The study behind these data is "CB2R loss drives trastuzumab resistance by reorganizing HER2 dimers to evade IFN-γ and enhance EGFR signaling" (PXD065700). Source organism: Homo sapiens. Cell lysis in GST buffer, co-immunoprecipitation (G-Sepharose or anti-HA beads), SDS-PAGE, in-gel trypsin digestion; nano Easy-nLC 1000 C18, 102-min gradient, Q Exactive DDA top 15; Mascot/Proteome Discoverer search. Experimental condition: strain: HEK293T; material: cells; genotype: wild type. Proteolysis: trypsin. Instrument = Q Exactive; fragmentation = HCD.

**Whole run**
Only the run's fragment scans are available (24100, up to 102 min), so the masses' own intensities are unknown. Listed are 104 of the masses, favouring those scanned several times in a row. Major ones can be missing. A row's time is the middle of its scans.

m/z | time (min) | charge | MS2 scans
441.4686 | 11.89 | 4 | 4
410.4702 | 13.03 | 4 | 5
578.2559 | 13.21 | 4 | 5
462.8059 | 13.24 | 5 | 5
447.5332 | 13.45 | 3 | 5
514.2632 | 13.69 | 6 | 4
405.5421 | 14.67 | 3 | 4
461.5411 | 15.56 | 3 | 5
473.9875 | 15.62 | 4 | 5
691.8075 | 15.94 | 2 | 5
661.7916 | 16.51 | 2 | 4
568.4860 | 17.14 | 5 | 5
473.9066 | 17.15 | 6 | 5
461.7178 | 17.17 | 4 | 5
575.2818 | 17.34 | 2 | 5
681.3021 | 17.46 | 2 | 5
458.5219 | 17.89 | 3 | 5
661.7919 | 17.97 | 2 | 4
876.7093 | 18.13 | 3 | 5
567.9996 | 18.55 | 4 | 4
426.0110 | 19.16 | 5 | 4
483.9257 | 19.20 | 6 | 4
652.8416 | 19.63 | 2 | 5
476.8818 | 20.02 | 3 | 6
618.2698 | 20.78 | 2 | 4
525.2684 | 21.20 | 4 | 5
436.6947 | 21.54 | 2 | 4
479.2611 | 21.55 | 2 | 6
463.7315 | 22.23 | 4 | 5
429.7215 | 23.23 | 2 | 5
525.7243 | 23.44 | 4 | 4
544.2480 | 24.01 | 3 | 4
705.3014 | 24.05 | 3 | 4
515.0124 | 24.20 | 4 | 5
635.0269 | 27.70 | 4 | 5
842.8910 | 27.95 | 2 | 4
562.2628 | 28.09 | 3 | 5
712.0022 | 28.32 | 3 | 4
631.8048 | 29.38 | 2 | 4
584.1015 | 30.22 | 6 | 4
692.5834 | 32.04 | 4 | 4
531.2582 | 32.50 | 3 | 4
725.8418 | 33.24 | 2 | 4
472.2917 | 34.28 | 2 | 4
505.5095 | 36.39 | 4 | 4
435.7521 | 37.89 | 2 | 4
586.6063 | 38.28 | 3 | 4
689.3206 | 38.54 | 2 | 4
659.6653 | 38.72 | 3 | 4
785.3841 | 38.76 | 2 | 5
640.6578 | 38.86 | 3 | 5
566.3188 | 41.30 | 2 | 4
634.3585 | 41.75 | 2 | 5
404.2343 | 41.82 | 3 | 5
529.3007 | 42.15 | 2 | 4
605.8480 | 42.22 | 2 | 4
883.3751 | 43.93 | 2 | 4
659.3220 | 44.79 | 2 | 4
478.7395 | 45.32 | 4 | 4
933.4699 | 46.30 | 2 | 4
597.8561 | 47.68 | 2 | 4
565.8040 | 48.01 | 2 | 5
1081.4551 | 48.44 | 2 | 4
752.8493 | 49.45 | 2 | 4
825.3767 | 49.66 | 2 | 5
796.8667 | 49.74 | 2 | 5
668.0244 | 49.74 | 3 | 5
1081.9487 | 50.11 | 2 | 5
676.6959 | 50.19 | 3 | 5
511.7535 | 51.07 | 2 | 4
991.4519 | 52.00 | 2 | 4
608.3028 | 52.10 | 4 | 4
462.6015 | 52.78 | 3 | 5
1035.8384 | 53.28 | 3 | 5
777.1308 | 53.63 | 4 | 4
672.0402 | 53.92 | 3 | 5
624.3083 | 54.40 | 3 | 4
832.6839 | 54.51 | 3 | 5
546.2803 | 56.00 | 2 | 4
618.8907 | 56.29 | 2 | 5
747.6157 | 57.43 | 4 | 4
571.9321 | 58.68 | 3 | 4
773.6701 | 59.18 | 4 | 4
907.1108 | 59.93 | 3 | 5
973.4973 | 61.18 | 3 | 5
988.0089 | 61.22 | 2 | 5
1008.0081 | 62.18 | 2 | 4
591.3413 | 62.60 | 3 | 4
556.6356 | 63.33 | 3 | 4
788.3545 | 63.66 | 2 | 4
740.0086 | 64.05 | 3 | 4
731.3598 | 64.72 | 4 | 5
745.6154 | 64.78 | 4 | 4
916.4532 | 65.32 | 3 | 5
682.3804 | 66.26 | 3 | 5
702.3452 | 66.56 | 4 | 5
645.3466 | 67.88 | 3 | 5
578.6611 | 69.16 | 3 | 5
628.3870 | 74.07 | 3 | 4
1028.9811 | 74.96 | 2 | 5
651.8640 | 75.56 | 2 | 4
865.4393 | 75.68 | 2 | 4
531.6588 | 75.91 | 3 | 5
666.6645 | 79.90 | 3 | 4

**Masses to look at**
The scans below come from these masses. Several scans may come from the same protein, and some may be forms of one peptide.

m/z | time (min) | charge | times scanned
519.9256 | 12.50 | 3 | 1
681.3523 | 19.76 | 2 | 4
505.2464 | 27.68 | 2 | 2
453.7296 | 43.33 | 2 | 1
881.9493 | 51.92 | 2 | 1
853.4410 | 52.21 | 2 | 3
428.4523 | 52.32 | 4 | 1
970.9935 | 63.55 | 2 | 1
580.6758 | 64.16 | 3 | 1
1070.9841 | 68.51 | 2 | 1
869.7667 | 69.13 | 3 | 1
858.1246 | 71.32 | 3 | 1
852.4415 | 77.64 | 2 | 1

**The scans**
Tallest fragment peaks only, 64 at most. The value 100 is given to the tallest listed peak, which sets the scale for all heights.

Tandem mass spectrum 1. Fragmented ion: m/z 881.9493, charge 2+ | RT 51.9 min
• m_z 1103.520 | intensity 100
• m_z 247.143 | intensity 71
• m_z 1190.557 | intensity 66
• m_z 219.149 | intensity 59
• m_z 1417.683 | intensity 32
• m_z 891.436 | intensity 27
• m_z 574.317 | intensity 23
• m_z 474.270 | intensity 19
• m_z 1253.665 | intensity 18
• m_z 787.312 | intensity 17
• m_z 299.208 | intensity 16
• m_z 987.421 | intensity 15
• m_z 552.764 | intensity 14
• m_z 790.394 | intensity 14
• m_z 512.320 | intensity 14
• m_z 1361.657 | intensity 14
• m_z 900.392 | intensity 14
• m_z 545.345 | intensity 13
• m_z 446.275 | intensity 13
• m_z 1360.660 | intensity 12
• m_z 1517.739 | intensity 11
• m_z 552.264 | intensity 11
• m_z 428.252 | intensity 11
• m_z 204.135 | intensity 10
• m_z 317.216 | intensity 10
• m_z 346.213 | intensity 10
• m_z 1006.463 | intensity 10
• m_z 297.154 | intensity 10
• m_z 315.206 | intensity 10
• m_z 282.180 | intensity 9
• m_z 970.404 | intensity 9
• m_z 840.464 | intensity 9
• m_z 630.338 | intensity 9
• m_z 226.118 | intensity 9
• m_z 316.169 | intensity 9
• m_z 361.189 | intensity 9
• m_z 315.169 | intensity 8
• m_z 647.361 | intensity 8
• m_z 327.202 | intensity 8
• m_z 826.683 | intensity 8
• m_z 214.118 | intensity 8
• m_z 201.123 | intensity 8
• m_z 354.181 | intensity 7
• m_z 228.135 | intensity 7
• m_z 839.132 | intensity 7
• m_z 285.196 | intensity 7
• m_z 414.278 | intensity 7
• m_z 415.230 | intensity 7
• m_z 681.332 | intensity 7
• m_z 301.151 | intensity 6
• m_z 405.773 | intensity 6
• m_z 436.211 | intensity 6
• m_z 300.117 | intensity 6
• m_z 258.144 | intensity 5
Best candidate: not identified

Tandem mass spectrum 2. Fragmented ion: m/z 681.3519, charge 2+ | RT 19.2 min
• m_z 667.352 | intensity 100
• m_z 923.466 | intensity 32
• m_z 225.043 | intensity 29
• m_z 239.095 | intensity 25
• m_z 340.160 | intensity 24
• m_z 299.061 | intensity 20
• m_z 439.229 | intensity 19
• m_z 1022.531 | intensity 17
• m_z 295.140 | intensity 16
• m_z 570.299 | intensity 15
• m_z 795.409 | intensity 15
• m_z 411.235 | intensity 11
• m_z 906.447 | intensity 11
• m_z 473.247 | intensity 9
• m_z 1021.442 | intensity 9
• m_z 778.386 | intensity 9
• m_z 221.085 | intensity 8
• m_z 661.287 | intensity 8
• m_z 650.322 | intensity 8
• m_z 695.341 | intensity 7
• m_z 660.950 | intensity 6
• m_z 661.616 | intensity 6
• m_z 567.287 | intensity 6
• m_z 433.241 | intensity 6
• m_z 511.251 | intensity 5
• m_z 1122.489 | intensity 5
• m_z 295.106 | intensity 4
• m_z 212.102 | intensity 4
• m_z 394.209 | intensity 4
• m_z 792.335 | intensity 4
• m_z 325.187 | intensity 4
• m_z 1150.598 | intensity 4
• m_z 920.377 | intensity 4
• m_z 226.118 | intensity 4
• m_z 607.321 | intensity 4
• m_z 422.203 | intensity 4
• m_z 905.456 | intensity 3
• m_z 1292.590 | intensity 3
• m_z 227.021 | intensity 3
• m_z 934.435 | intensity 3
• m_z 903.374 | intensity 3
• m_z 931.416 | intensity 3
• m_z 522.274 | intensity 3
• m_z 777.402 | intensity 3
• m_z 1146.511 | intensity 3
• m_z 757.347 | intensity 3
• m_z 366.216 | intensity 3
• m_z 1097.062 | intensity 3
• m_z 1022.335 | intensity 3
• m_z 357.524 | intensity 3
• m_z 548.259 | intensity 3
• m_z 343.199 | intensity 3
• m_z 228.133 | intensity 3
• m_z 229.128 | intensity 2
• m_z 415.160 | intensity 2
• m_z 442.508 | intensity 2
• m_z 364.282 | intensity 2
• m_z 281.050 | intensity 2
Best candidate: [Carbamidomethyl]-GPQVQQPPPSNR [more likely than not]
Source protein: Protein transport protein Sec23A (SEC23A, Q15436), if the peptide is right
Peak annotations: 212.102 -> b2, 226.118 -> int PQ, 228.133 -> int QV, 325.187 -> int PQV, 340.160 -> b3, 411.235 -> a4, 422.203 -> b4-NH3, 439.229 -> b4, 473.247 -> y4, 567.287 -> b5, 570.299 -> y5, 650.322 -> y6-NH3, 667.352 -> y6, 695.341 -> b6, 777.402 -> y7-H2O, 778.386 -> y7-NH3, 795.409 -> y7, 905.456 -> y8-H2O, 906.447 -> y8-NH3, 923.466 -> y8, 1022.531 -> y9, 1150.598 -> y10

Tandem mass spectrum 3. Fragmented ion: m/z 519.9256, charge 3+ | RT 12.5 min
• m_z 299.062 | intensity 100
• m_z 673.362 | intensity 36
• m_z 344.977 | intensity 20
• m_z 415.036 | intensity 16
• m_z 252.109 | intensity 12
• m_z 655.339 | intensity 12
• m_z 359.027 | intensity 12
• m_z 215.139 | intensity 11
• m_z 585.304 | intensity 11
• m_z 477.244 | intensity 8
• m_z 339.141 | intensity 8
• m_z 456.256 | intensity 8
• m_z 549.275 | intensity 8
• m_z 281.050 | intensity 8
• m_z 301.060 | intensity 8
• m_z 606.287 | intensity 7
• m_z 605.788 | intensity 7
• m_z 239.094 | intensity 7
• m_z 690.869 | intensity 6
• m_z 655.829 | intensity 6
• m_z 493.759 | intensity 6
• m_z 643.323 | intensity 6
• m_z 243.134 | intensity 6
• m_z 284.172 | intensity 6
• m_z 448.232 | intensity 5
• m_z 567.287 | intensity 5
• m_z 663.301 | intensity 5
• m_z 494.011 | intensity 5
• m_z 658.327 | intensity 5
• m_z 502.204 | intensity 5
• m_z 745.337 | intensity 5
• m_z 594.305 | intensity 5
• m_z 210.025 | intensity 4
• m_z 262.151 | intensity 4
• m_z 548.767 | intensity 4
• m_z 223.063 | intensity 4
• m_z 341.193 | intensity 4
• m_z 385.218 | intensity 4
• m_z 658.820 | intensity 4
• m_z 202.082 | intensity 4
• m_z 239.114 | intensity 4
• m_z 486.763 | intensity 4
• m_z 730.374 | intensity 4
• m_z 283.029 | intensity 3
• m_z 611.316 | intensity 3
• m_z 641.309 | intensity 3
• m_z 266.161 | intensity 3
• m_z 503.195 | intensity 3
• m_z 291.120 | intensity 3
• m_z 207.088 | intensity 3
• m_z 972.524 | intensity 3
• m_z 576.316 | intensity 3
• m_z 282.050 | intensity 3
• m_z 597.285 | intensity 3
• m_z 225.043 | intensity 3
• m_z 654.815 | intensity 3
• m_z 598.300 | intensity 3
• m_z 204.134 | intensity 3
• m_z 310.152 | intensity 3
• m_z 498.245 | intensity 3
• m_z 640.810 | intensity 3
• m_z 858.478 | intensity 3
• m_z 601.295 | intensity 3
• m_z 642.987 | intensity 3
Best candidate: LENNDNK[Carbamidomethyl]PVTNSR [more likely than not]
Source protein: YTH domain-containing family protein 3 (YTHDF3, Q7Z739) (or a close relative), if the peptide is right
Peak annotations: 215.139 -> a2, 243.134 -> b2, 262.151 -> y2, 477.244 -> y4, 486.763 -> y8 2+, 576.316 -> y5, 601.295 -> y10 2+, 658.327 -> y11 2+, 673.362 -> y6, 858.478 -> y7, 972.524 -> y8

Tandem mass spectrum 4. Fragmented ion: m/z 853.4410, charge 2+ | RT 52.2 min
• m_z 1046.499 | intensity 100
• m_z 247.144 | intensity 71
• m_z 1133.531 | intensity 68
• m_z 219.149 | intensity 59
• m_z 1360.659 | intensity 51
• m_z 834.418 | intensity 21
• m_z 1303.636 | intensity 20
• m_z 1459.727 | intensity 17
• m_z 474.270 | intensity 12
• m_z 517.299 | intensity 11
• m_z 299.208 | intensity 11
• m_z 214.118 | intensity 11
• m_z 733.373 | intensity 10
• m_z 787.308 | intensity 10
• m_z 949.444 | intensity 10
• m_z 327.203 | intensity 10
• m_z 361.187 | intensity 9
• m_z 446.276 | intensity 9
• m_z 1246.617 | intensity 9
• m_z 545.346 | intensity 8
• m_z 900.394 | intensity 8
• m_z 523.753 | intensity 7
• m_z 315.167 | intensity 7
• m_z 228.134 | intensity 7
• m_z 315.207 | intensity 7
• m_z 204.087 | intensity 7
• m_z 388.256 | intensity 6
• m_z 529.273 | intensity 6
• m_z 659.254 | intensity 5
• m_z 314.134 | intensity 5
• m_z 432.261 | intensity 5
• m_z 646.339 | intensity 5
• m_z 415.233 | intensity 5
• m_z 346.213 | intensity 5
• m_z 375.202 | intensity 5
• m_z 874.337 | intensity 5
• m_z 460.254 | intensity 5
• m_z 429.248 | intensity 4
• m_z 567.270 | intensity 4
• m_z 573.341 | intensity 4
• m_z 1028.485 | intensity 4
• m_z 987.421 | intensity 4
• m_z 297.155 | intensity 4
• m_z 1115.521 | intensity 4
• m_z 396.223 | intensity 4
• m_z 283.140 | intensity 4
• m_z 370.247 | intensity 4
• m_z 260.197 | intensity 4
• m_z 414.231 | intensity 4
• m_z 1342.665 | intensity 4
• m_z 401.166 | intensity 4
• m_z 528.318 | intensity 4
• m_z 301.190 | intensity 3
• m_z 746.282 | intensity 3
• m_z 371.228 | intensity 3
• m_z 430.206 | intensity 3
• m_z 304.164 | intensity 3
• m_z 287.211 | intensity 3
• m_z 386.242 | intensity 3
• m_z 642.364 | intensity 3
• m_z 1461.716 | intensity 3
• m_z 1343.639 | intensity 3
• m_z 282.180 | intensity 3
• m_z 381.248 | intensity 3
Best candidate: VFVGGLSPDTSEEQIK [almost certain]
Source protein: Heterogeneous nuclear ribonucleoprotein D-like (HNRNPDL, O14979)
Peak annotations: 214.118 -> int VGG, 219.149 -> a2, 228.134 -> int GGL, 247.144 -> b2, 260.197 -> y2, 304.164 -> int FVG, 314.134 -> int PDT, 315.167 -> int GGLS, 327.203 -> int VGGL, 346.213 -> b3, 361.187 -> int FVGG, 370.247 -> y3-H2O, 371.228 -> y3-NH3, 388.256 -> y3, 401.166 -> int SPDT, 432.261 -> a5, 460.254 -> b5, 517.299 -> y4, 523.753 -> y9 2+, 545.346 -> a6, 567.270 -> y10 2+, 573.341 -> b6, 642.364 -> b7-H2O, 646.339 -> y5, 659.254 -> int PDTSEE, 733.373 -> y6, 834.418 -> y7, 949.444 -> y8, 1028.485 -> y9-H2O, 1046.499 -> y9, 1115.521 -> y10-H2O, 1133.531 -> y10, 1246.617 -> y11, 1303.636 -> y12, 1343.639 -> y13-NH3, 1360.659 -> y13, 1459.727 -> y14

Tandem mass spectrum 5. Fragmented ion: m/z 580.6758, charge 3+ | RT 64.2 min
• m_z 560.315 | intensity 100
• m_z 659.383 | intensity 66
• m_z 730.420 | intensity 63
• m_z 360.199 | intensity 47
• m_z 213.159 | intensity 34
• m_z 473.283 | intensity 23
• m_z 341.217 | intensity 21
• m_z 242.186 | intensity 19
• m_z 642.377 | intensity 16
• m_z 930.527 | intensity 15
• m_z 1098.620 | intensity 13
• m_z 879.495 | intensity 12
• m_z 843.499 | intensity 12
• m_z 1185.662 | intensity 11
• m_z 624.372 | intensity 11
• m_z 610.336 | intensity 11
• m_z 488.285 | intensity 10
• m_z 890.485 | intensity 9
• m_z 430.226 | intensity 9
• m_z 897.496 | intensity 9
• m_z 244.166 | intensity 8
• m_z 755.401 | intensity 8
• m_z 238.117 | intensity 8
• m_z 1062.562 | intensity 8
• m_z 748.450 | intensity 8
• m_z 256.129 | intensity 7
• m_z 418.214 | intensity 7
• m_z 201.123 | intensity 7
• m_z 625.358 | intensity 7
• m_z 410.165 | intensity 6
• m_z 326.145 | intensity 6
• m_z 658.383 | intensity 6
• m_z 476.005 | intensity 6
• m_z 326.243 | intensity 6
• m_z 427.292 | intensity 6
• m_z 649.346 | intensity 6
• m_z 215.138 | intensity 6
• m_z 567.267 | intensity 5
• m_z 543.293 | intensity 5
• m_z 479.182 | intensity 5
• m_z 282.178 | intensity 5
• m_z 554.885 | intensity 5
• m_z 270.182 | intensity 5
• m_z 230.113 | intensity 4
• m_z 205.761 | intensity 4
Best candidate: IVLTQSPASLAVSLGQR [almost certain]
Peak annotations: 201.123 -> int SL, 213.159 -> b2, 215.138 -> int LT, 230.113 -> int TQ, 238.117 -> int SPA-H2O, 256.129 -> int SPA, 326.243 -> b3, 360.199 -> y3, 427.292 -> b4, 430.226 -> int LTQS, 473.283 -> y4, 543.293 -> y5-NH3, 560.315 -> y5, 624.372 -> b6-H2O, 625.358 -> b6-NH3, 642.377 -> b6, 659.383 -> y6, 730.420 -> y7, 843.499 -> y8, 879.495 -> b9-H2O, 897.496 -> b9, 930.527 -> y9, 1098.620 -> y11, 1185.662 -> y12

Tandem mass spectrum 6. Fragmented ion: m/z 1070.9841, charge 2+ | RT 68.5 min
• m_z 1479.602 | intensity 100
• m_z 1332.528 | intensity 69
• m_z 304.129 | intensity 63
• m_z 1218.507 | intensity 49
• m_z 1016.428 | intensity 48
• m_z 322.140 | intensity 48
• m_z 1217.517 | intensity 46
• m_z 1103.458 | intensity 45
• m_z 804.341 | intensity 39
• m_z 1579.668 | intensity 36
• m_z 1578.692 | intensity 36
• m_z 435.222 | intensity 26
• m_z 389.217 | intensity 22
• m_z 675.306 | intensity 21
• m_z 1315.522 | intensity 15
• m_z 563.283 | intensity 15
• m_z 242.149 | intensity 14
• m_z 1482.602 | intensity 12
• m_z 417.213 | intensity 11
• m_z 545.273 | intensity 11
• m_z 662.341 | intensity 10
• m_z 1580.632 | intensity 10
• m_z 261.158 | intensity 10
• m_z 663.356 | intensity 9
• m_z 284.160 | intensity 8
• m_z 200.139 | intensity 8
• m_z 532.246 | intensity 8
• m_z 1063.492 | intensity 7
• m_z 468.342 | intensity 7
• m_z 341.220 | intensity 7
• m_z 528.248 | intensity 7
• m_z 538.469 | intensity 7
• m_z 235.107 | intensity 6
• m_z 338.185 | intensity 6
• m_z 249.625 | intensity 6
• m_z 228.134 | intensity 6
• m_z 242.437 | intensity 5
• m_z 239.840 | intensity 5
Best candidate: SSFLQVFN[Deamidated]NSPDESSYYR [about even] / SSFLQVFNN[Deamidated]SPDESSYYR [about even]
The fragments leave the site open.
Source protein: Protein transport protein Sec23A (SEC23A, Q15436)
Peak annotations, assuming the first: 200.139 -> int QV-CO, 228.134 -> int QV, 235.107 -> int SF, 242.149 -> int LQ, 261.158 -> int FL, 304.129 -> b3-H2O, 322.140 -> b3, 338.185 -> y2, 341.220 -> int LQV, 389.217 -> int FLQ, 417.213 -> b4-H2O, 435.222 -> b4, 545.273 -> b5-H2O, 563.283 -> b5, 662.341 -> b6, 675.306 -> y5, 804.341 -> y6, 1016.428 -> y8, 1103.458 -> y9, 1217.517 -> y10, 1315.522 -> y11-NH3, 1332.528 -> y11, 1479.602 -> y12, 1578.692 -> y13

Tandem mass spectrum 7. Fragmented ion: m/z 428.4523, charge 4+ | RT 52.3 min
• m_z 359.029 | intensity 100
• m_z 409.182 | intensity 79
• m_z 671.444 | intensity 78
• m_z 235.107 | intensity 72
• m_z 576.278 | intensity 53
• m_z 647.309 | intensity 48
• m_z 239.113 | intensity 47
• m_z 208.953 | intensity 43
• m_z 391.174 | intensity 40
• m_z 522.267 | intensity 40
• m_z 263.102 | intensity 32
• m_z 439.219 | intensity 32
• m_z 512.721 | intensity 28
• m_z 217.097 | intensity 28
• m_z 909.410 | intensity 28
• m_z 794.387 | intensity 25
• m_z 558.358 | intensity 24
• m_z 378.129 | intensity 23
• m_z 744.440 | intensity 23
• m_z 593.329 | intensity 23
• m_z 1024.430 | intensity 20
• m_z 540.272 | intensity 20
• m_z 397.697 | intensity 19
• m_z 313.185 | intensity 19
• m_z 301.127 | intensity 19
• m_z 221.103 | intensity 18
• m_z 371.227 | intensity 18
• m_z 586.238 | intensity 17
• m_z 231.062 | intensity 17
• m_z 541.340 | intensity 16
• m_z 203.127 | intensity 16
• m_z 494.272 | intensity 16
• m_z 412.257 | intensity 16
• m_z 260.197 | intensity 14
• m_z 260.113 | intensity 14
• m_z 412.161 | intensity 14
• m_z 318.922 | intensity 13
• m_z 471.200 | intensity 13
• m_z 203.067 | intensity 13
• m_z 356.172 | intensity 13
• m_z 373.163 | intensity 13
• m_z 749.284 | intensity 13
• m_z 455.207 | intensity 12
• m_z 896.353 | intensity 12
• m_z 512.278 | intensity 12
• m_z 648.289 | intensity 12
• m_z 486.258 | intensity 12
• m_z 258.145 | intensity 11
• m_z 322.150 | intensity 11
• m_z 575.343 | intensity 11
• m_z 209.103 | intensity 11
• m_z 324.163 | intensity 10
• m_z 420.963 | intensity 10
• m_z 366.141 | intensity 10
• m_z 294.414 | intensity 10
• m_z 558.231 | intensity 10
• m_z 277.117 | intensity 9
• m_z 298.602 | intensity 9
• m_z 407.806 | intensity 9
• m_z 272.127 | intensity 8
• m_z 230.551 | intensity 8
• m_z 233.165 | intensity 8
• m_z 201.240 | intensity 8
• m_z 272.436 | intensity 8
Best candidate: HTTSIFDDFAHYEK [almost certain]
Source protein: YTH domain-containing family protein 3 (YTHDF3, Q7Z739) (or a close relative)
Peak annotations: 221.103 -> b2-H2O, 239.113 -> b2, 258.145 -> y2-H2O, 322.150 -> b3-H2O, 324.163 -> y5 2+, 356.172 -> int FAH, 378.129 -> int FDD, 391.174 -> y9 3+, 397.697 -> y6 2+, 409.182 -> b4-H2O, 439.219 -> y3, 455.207 -> y7 2+, 471.200 -> int DFAH, 512.721 -> y8 2+, 522.267 -> b5-H2O, 540.272 -> b5, 576.278 -> y4, 647.309 -> y5, 794.387 -> y6, 909.410 -> y7, 1024.430 -> y8

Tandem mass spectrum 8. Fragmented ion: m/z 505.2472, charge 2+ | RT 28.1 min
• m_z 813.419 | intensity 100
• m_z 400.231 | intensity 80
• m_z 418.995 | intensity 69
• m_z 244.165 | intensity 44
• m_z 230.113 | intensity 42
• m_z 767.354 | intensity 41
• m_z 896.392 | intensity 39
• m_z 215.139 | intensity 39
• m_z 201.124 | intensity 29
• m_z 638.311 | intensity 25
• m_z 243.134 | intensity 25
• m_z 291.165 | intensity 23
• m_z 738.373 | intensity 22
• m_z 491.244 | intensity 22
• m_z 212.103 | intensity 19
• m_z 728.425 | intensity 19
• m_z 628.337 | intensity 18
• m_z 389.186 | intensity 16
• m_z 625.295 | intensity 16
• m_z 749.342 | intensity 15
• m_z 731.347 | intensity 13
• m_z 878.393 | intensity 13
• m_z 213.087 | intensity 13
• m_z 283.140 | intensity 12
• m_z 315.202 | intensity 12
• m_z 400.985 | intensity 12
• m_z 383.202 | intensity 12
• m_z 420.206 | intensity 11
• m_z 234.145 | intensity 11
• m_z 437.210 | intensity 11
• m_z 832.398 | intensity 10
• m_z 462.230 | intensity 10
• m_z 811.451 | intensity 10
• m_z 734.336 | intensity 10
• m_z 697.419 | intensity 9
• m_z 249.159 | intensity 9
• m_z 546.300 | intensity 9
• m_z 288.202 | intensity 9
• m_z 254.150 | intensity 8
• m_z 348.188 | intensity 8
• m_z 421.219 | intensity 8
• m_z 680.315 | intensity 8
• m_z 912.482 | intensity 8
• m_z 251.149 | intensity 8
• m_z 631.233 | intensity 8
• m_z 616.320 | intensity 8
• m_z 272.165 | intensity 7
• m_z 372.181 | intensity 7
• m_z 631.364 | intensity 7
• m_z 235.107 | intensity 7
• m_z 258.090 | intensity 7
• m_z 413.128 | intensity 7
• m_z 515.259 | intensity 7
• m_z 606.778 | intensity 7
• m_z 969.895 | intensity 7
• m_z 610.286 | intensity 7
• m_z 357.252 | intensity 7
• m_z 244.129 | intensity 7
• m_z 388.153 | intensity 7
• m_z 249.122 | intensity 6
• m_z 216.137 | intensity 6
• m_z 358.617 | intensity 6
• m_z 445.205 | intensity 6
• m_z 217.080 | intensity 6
Best candidate: IEEFAEGSK [almost certain]
Source protein: Heterogeneous nuclear ribonucleoprotein D-like (HNRNPDL, O14979)
Peak annotations: 215.139 -> a2, 216.137 -> y2-H2O, 234.145 -> y2, 243.134 -> b2, 291.165 -> y3, 372.181 -> b3, 420.206 -> y4, 491.244 -> y5, 638.311 -> y6, 749.342 -> y7-H2O, 767.354 -> y7, 878.393 -> y8-H2O, 896.392 -> y8

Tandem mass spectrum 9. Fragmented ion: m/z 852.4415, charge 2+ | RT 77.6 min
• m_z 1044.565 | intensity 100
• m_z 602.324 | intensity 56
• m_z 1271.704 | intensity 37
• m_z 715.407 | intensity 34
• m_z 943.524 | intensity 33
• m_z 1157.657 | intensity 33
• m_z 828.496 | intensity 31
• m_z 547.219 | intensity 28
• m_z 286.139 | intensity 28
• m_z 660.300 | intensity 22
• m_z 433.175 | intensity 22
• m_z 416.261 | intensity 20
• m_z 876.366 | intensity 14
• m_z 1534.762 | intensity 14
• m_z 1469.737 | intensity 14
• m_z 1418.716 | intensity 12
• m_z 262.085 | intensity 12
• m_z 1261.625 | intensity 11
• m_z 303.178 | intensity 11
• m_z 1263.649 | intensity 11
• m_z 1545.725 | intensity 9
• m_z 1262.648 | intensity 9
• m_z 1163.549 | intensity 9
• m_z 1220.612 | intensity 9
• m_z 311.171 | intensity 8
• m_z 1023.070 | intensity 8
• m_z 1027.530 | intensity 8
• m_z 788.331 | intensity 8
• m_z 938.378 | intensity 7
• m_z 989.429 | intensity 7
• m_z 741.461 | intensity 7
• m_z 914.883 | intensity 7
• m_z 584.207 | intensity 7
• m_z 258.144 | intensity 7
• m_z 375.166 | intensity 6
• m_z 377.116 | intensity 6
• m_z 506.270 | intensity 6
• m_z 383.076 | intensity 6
Best candidate: [Carbamidomethyl]-IDM[Oxidation]NLTDLLGELQR [more likely than not]
Source protein: Protein transport protein Sec23A (SEC23A, Q15436) (or a close relative), if the peptide is right
Peak annotations: 258.144 -> a2, 262.085 -> int M[Oxidation]N, 286.139 -> b2, 303.178 -> y2, 375.166 -> int M[Oxidation]NL, 416.261 -> y3, 433.175 -> b3, 547.219 -> b4, 602.324 -> y5, 660.300 -> b5, 715.407 -> y6, 828.496 -> y7, 876.366 -> b7, 943.524 -> y8, 1027.530 -> y9-NH3, 1044.565 -> y9, 1157.657 -> y10, 1271.704 -> y11, 1418.716 -> y12

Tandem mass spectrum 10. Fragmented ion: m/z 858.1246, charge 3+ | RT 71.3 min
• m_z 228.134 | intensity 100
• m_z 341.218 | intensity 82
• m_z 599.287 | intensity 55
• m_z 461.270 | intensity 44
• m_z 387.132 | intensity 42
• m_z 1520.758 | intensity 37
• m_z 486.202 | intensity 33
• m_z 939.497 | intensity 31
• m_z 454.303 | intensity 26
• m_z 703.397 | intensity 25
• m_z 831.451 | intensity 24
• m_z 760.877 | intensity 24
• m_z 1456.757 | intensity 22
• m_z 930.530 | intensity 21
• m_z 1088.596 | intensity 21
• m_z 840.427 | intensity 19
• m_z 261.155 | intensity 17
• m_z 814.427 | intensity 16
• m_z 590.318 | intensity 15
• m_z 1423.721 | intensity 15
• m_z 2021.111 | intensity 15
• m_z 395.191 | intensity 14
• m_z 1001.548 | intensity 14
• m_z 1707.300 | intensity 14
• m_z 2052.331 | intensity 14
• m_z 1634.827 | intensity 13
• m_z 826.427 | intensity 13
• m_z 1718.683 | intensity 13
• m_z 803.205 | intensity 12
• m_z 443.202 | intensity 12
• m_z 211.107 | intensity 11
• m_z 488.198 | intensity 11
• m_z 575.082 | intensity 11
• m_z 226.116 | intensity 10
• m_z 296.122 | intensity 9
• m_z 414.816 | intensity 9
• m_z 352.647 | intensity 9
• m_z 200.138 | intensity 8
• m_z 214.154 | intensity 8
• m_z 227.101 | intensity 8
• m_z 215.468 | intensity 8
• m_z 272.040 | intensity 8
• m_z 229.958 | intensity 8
Best candidate: VQILPEC[Carbamidomethyl]VLPSTM[Oxidation]SAVQLESLNK [almost certain]
Source protein: Protein cereblon (CRBN, Q96SW2)
Peak annotations: 200.138 -> a2, 211.107 -> b2-NH3, 227.101 -> int PE, 228.134 -> b2, 261.155 -> y2, 341.218 -> b3, 387.132 -> int PEC[Carbamidomethyl], 454.303 -> b4, 461.270 -> y4, 486.202 -> int PEC[Carbamidomethyl]V, 590.318 -> y5, 599.287 -> int PEC[Carbamidomethyl]VL, 703.397 -> y6, 760.877 -> y14 2+, 814.427 -> y7-NH3, 831.451 -> y7, 840.427 -> b7, 930.530 -> y8, 939.497 -> b8, 1001.548 -> y9, 1088.596 -> y10, 1423.721 -> y13, 1456.757 -> y14-CH4SO, 1520.758 -> y14

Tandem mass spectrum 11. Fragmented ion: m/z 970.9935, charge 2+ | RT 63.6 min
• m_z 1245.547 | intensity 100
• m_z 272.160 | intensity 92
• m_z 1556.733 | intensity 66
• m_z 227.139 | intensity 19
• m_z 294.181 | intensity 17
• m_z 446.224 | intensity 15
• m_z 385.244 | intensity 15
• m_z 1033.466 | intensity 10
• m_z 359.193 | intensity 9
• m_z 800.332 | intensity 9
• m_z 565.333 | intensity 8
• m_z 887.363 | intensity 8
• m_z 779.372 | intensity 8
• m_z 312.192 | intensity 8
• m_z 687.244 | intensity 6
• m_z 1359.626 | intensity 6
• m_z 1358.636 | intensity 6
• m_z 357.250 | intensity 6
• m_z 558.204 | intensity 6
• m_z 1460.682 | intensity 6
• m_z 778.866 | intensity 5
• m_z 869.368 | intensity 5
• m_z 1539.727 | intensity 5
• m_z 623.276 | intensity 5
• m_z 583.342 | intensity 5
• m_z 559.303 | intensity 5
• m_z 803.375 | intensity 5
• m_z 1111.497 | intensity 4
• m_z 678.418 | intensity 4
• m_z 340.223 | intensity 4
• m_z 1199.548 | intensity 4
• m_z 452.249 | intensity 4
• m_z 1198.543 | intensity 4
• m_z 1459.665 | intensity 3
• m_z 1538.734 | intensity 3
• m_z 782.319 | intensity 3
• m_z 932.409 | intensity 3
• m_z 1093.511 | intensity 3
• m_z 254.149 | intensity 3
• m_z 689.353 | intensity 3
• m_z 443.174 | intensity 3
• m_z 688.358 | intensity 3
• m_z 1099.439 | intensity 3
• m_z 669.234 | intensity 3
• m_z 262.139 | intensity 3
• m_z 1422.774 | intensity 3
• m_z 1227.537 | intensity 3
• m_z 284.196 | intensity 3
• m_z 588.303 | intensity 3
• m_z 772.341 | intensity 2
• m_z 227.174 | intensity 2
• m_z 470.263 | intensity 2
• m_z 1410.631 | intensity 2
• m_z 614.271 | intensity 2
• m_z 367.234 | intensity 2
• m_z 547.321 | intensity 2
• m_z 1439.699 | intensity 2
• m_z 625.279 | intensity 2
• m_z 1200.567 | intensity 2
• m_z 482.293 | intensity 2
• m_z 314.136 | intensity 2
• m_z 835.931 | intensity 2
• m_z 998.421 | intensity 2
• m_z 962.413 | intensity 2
Best candidate: SALLPTIPDTEDEISPDK [almost certain]
Source protein: Protein cereblon (CRBN, Q96SW2)
Peak annotations: 227.174 -> int LL, 254.149 -> b3-H2O, 262.139 -> y2, 272.160 -> b3, 294.181 -> int LPT-H2O, 312.192 -> int LPT, 314.136 -> int PDT, 357.250 -> a4, 359.193 -> y3, 367.234 -> b4-H2O, 385.244 -> b4, 443.174 -> int PDTE, 446.224 -> y4, 482.293 -> b5, 558.204 -> int PDTED, 559.303 -> y5, 565.333 -> b6-H2O, 583.342 -> b6, 614.271 -> y11-H2O 2+, 623.276 -> y11 2+, 678.418 -> b7-H2O, 687.244 -> int PDTEDE, 688.358 -> y6, 778.866 -> y14 2+, 779.372 -> y14 2+ iso1, 803.375 -> y7, 932.409 -> y8, 1033.466 -> y9, 1227.537 -> y11-H2O, 1245.547 -> y11, 1358.636 -> y12, 1459.665 -> y13, 1538.734 -> y14-H2O, 1539.727 -> y14-H2O iso1, 1556.733 -> y14

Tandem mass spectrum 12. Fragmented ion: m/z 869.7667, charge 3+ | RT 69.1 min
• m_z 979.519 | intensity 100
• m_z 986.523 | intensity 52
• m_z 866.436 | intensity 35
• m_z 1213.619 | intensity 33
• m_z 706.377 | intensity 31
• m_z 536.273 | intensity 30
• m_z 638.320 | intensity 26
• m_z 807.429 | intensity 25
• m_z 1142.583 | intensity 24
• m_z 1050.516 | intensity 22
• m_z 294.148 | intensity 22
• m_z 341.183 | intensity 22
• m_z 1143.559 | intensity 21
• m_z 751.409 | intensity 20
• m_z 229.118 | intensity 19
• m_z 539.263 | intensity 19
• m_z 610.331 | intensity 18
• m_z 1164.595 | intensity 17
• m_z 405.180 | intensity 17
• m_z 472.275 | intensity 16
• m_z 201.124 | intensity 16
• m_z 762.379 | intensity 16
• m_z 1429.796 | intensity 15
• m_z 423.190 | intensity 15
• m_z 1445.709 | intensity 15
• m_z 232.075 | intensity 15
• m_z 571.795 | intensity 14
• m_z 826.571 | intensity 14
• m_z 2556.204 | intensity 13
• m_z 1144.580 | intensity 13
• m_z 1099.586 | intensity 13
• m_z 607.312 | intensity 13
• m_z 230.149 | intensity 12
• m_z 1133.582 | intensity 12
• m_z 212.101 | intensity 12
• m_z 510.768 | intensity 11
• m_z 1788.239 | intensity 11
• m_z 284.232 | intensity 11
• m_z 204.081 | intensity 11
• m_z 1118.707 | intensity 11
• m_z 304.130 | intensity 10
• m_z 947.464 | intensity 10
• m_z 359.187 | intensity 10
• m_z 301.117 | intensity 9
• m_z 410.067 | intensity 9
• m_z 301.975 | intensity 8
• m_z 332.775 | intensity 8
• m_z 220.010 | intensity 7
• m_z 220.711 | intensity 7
Best candidate: AATTGHVIDIYAC[Carbamidomethyl]ALDQTGLLEM[Oxidation]K [almost certain]
Source protein: Protein transport protein Sec23A (SEC23A, Q15436)
Peak annotations: 201.124 -> int ID-CO, 204.081 -> int AC[Carbamidomethyl]-CO, 212.101 -> y3 2+, 229.118 -> int ID, 230.149 -> y2-CH4SO, 232.075 -> int AC[Carbamidomethyl], 294.148 -> y2, 405.180 -> y3-H2O, 423.190 -> y3, 472.275 -> y4-CH4SO, 536.273 -> y4, 571.795 -> b11 2+, 607.312 -> b12 2+, 610.331 -> a7, 638.320 -> b7, 706.377 -> y6, 751.409 -> b8, 807.429 -> y7, 866.436 -> b9, 979.519 -> b10, 1050.516 -> y9, 1142.583 -> b11, 1213.619 -> b12

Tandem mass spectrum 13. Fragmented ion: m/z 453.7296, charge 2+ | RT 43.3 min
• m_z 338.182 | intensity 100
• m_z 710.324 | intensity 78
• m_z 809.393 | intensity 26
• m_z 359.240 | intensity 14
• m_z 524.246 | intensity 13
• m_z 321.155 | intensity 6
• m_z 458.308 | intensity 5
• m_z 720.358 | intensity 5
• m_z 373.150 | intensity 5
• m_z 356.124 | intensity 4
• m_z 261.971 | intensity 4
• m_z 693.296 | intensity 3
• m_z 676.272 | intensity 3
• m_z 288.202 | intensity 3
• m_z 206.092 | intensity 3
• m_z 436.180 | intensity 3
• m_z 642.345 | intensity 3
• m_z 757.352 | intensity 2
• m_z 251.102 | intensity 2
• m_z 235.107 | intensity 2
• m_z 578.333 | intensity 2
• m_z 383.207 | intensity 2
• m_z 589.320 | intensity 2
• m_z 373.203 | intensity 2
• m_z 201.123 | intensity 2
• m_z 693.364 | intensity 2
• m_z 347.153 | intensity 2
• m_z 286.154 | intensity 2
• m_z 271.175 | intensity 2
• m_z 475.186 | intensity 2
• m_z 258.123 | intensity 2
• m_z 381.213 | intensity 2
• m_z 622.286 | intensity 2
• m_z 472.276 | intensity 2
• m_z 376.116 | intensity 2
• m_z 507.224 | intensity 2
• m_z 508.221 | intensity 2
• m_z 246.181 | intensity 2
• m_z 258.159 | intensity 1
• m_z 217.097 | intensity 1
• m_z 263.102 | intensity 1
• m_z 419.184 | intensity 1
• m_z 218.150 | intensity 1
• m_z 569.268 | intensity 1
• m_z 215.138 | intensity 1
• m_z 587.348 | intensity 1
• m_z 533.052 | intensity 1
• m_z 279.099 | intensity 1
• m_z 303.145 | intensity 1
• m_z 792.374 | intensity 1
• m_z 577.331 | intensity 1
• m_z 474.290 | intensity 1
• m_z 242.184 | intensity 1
Best candidate: PVWADYR [less likely] / [Gln->pyro-Glu]-QLC[Carbamidomethyl]AIYR [less likely]
The fragments do not clearly separate these candidates.
Peak annotations, assuming the first: 251.102 -> int DY-CO, 258.123 -> int WA, 258.159 -> int VW-CO, 279.099 -> int DY, 286.154 -> int VW, 321.155 -> y2-NH3, 338.182 -> y2, 347.153 -> y5-NH3 2+, 373.150 -> int WAD, 383.207 -> b3, 436.180 -> y3-NH3, 507.224 -> y4-NH3, 524.246 -> y4, 569.268 -> b5, 693.296 -> y5-NH3, 710.324 -> y5, 792.374 -> y6-NH3, 809.393 -> y6

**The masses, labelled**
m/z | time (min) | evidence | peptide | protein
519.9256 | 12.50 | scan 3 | LENNDNK[Carbamidomethyl]PVTNSR (uncertain) | YTHDF3 (or a close relative), if the peptide is right
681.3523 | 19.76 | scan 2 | [Carbamidomethyl]-GPQVQQPPPSNR (uncertain) | SEC23A, if the peptide is right
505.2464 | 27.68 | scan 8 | IEEFAEGSK | HNRNPDL
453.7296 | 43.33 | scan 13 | PVWADYR (only a guess) | -
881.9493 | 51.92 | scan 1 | unassigned | -
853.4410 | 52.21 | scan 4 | VFVGGLSPDTSEEQIK | HNRNPDL
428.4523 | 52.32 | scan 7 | HTTSIFDDFAHYEK | YTHDF3 (or a close relative)
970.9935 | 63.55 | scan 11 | SALLPTIPDTEDEISPDK | CRBN
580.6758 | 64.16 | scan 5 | IVLTQSPASLAVSLGQR | -
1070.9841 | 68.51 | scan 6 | SSFLQVFN[Deamidated]NSPDESSYYR (site uncertain) | SEC23A
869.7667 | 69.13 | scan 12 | AATTGHVIDIYAC[Carbamidomethyl]ALDQTGLLEM[Oxidation]K | SEC23A
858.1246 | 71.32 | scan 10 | VQILPEC[Carbamidomethyl]VLPSTM[Oxidation]SAVQLESLNK | CRBN
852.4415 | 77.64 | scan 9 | [Carbamidomethyl]-IDM[Oxidation]NLTDLLGELQR (uncertain) | SEC23A (or a close relative), if the peptide is right

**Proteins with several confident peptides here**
- Scans 4 and 8: 2 peptides of Heterogeneous nuclear ribonucleoprotein D-like (HNRNPDL, O14979). These scans cover residues 129-137 and 235-250 of its 420 residues.
- Scans 6 and 12: 2 peptides of Protein transport protein Sec23A (SEC23A, Q15436). These scans cover residues 338-361 and 587-604 of its 765 residues. Scans 2 and 9 may belong here too.
- Scans 10 and 11: 2 peptides of Protein cereblon (CRBN, Q96SW2). These scans cover residues 182-204 and 420-437 of its 442 residues.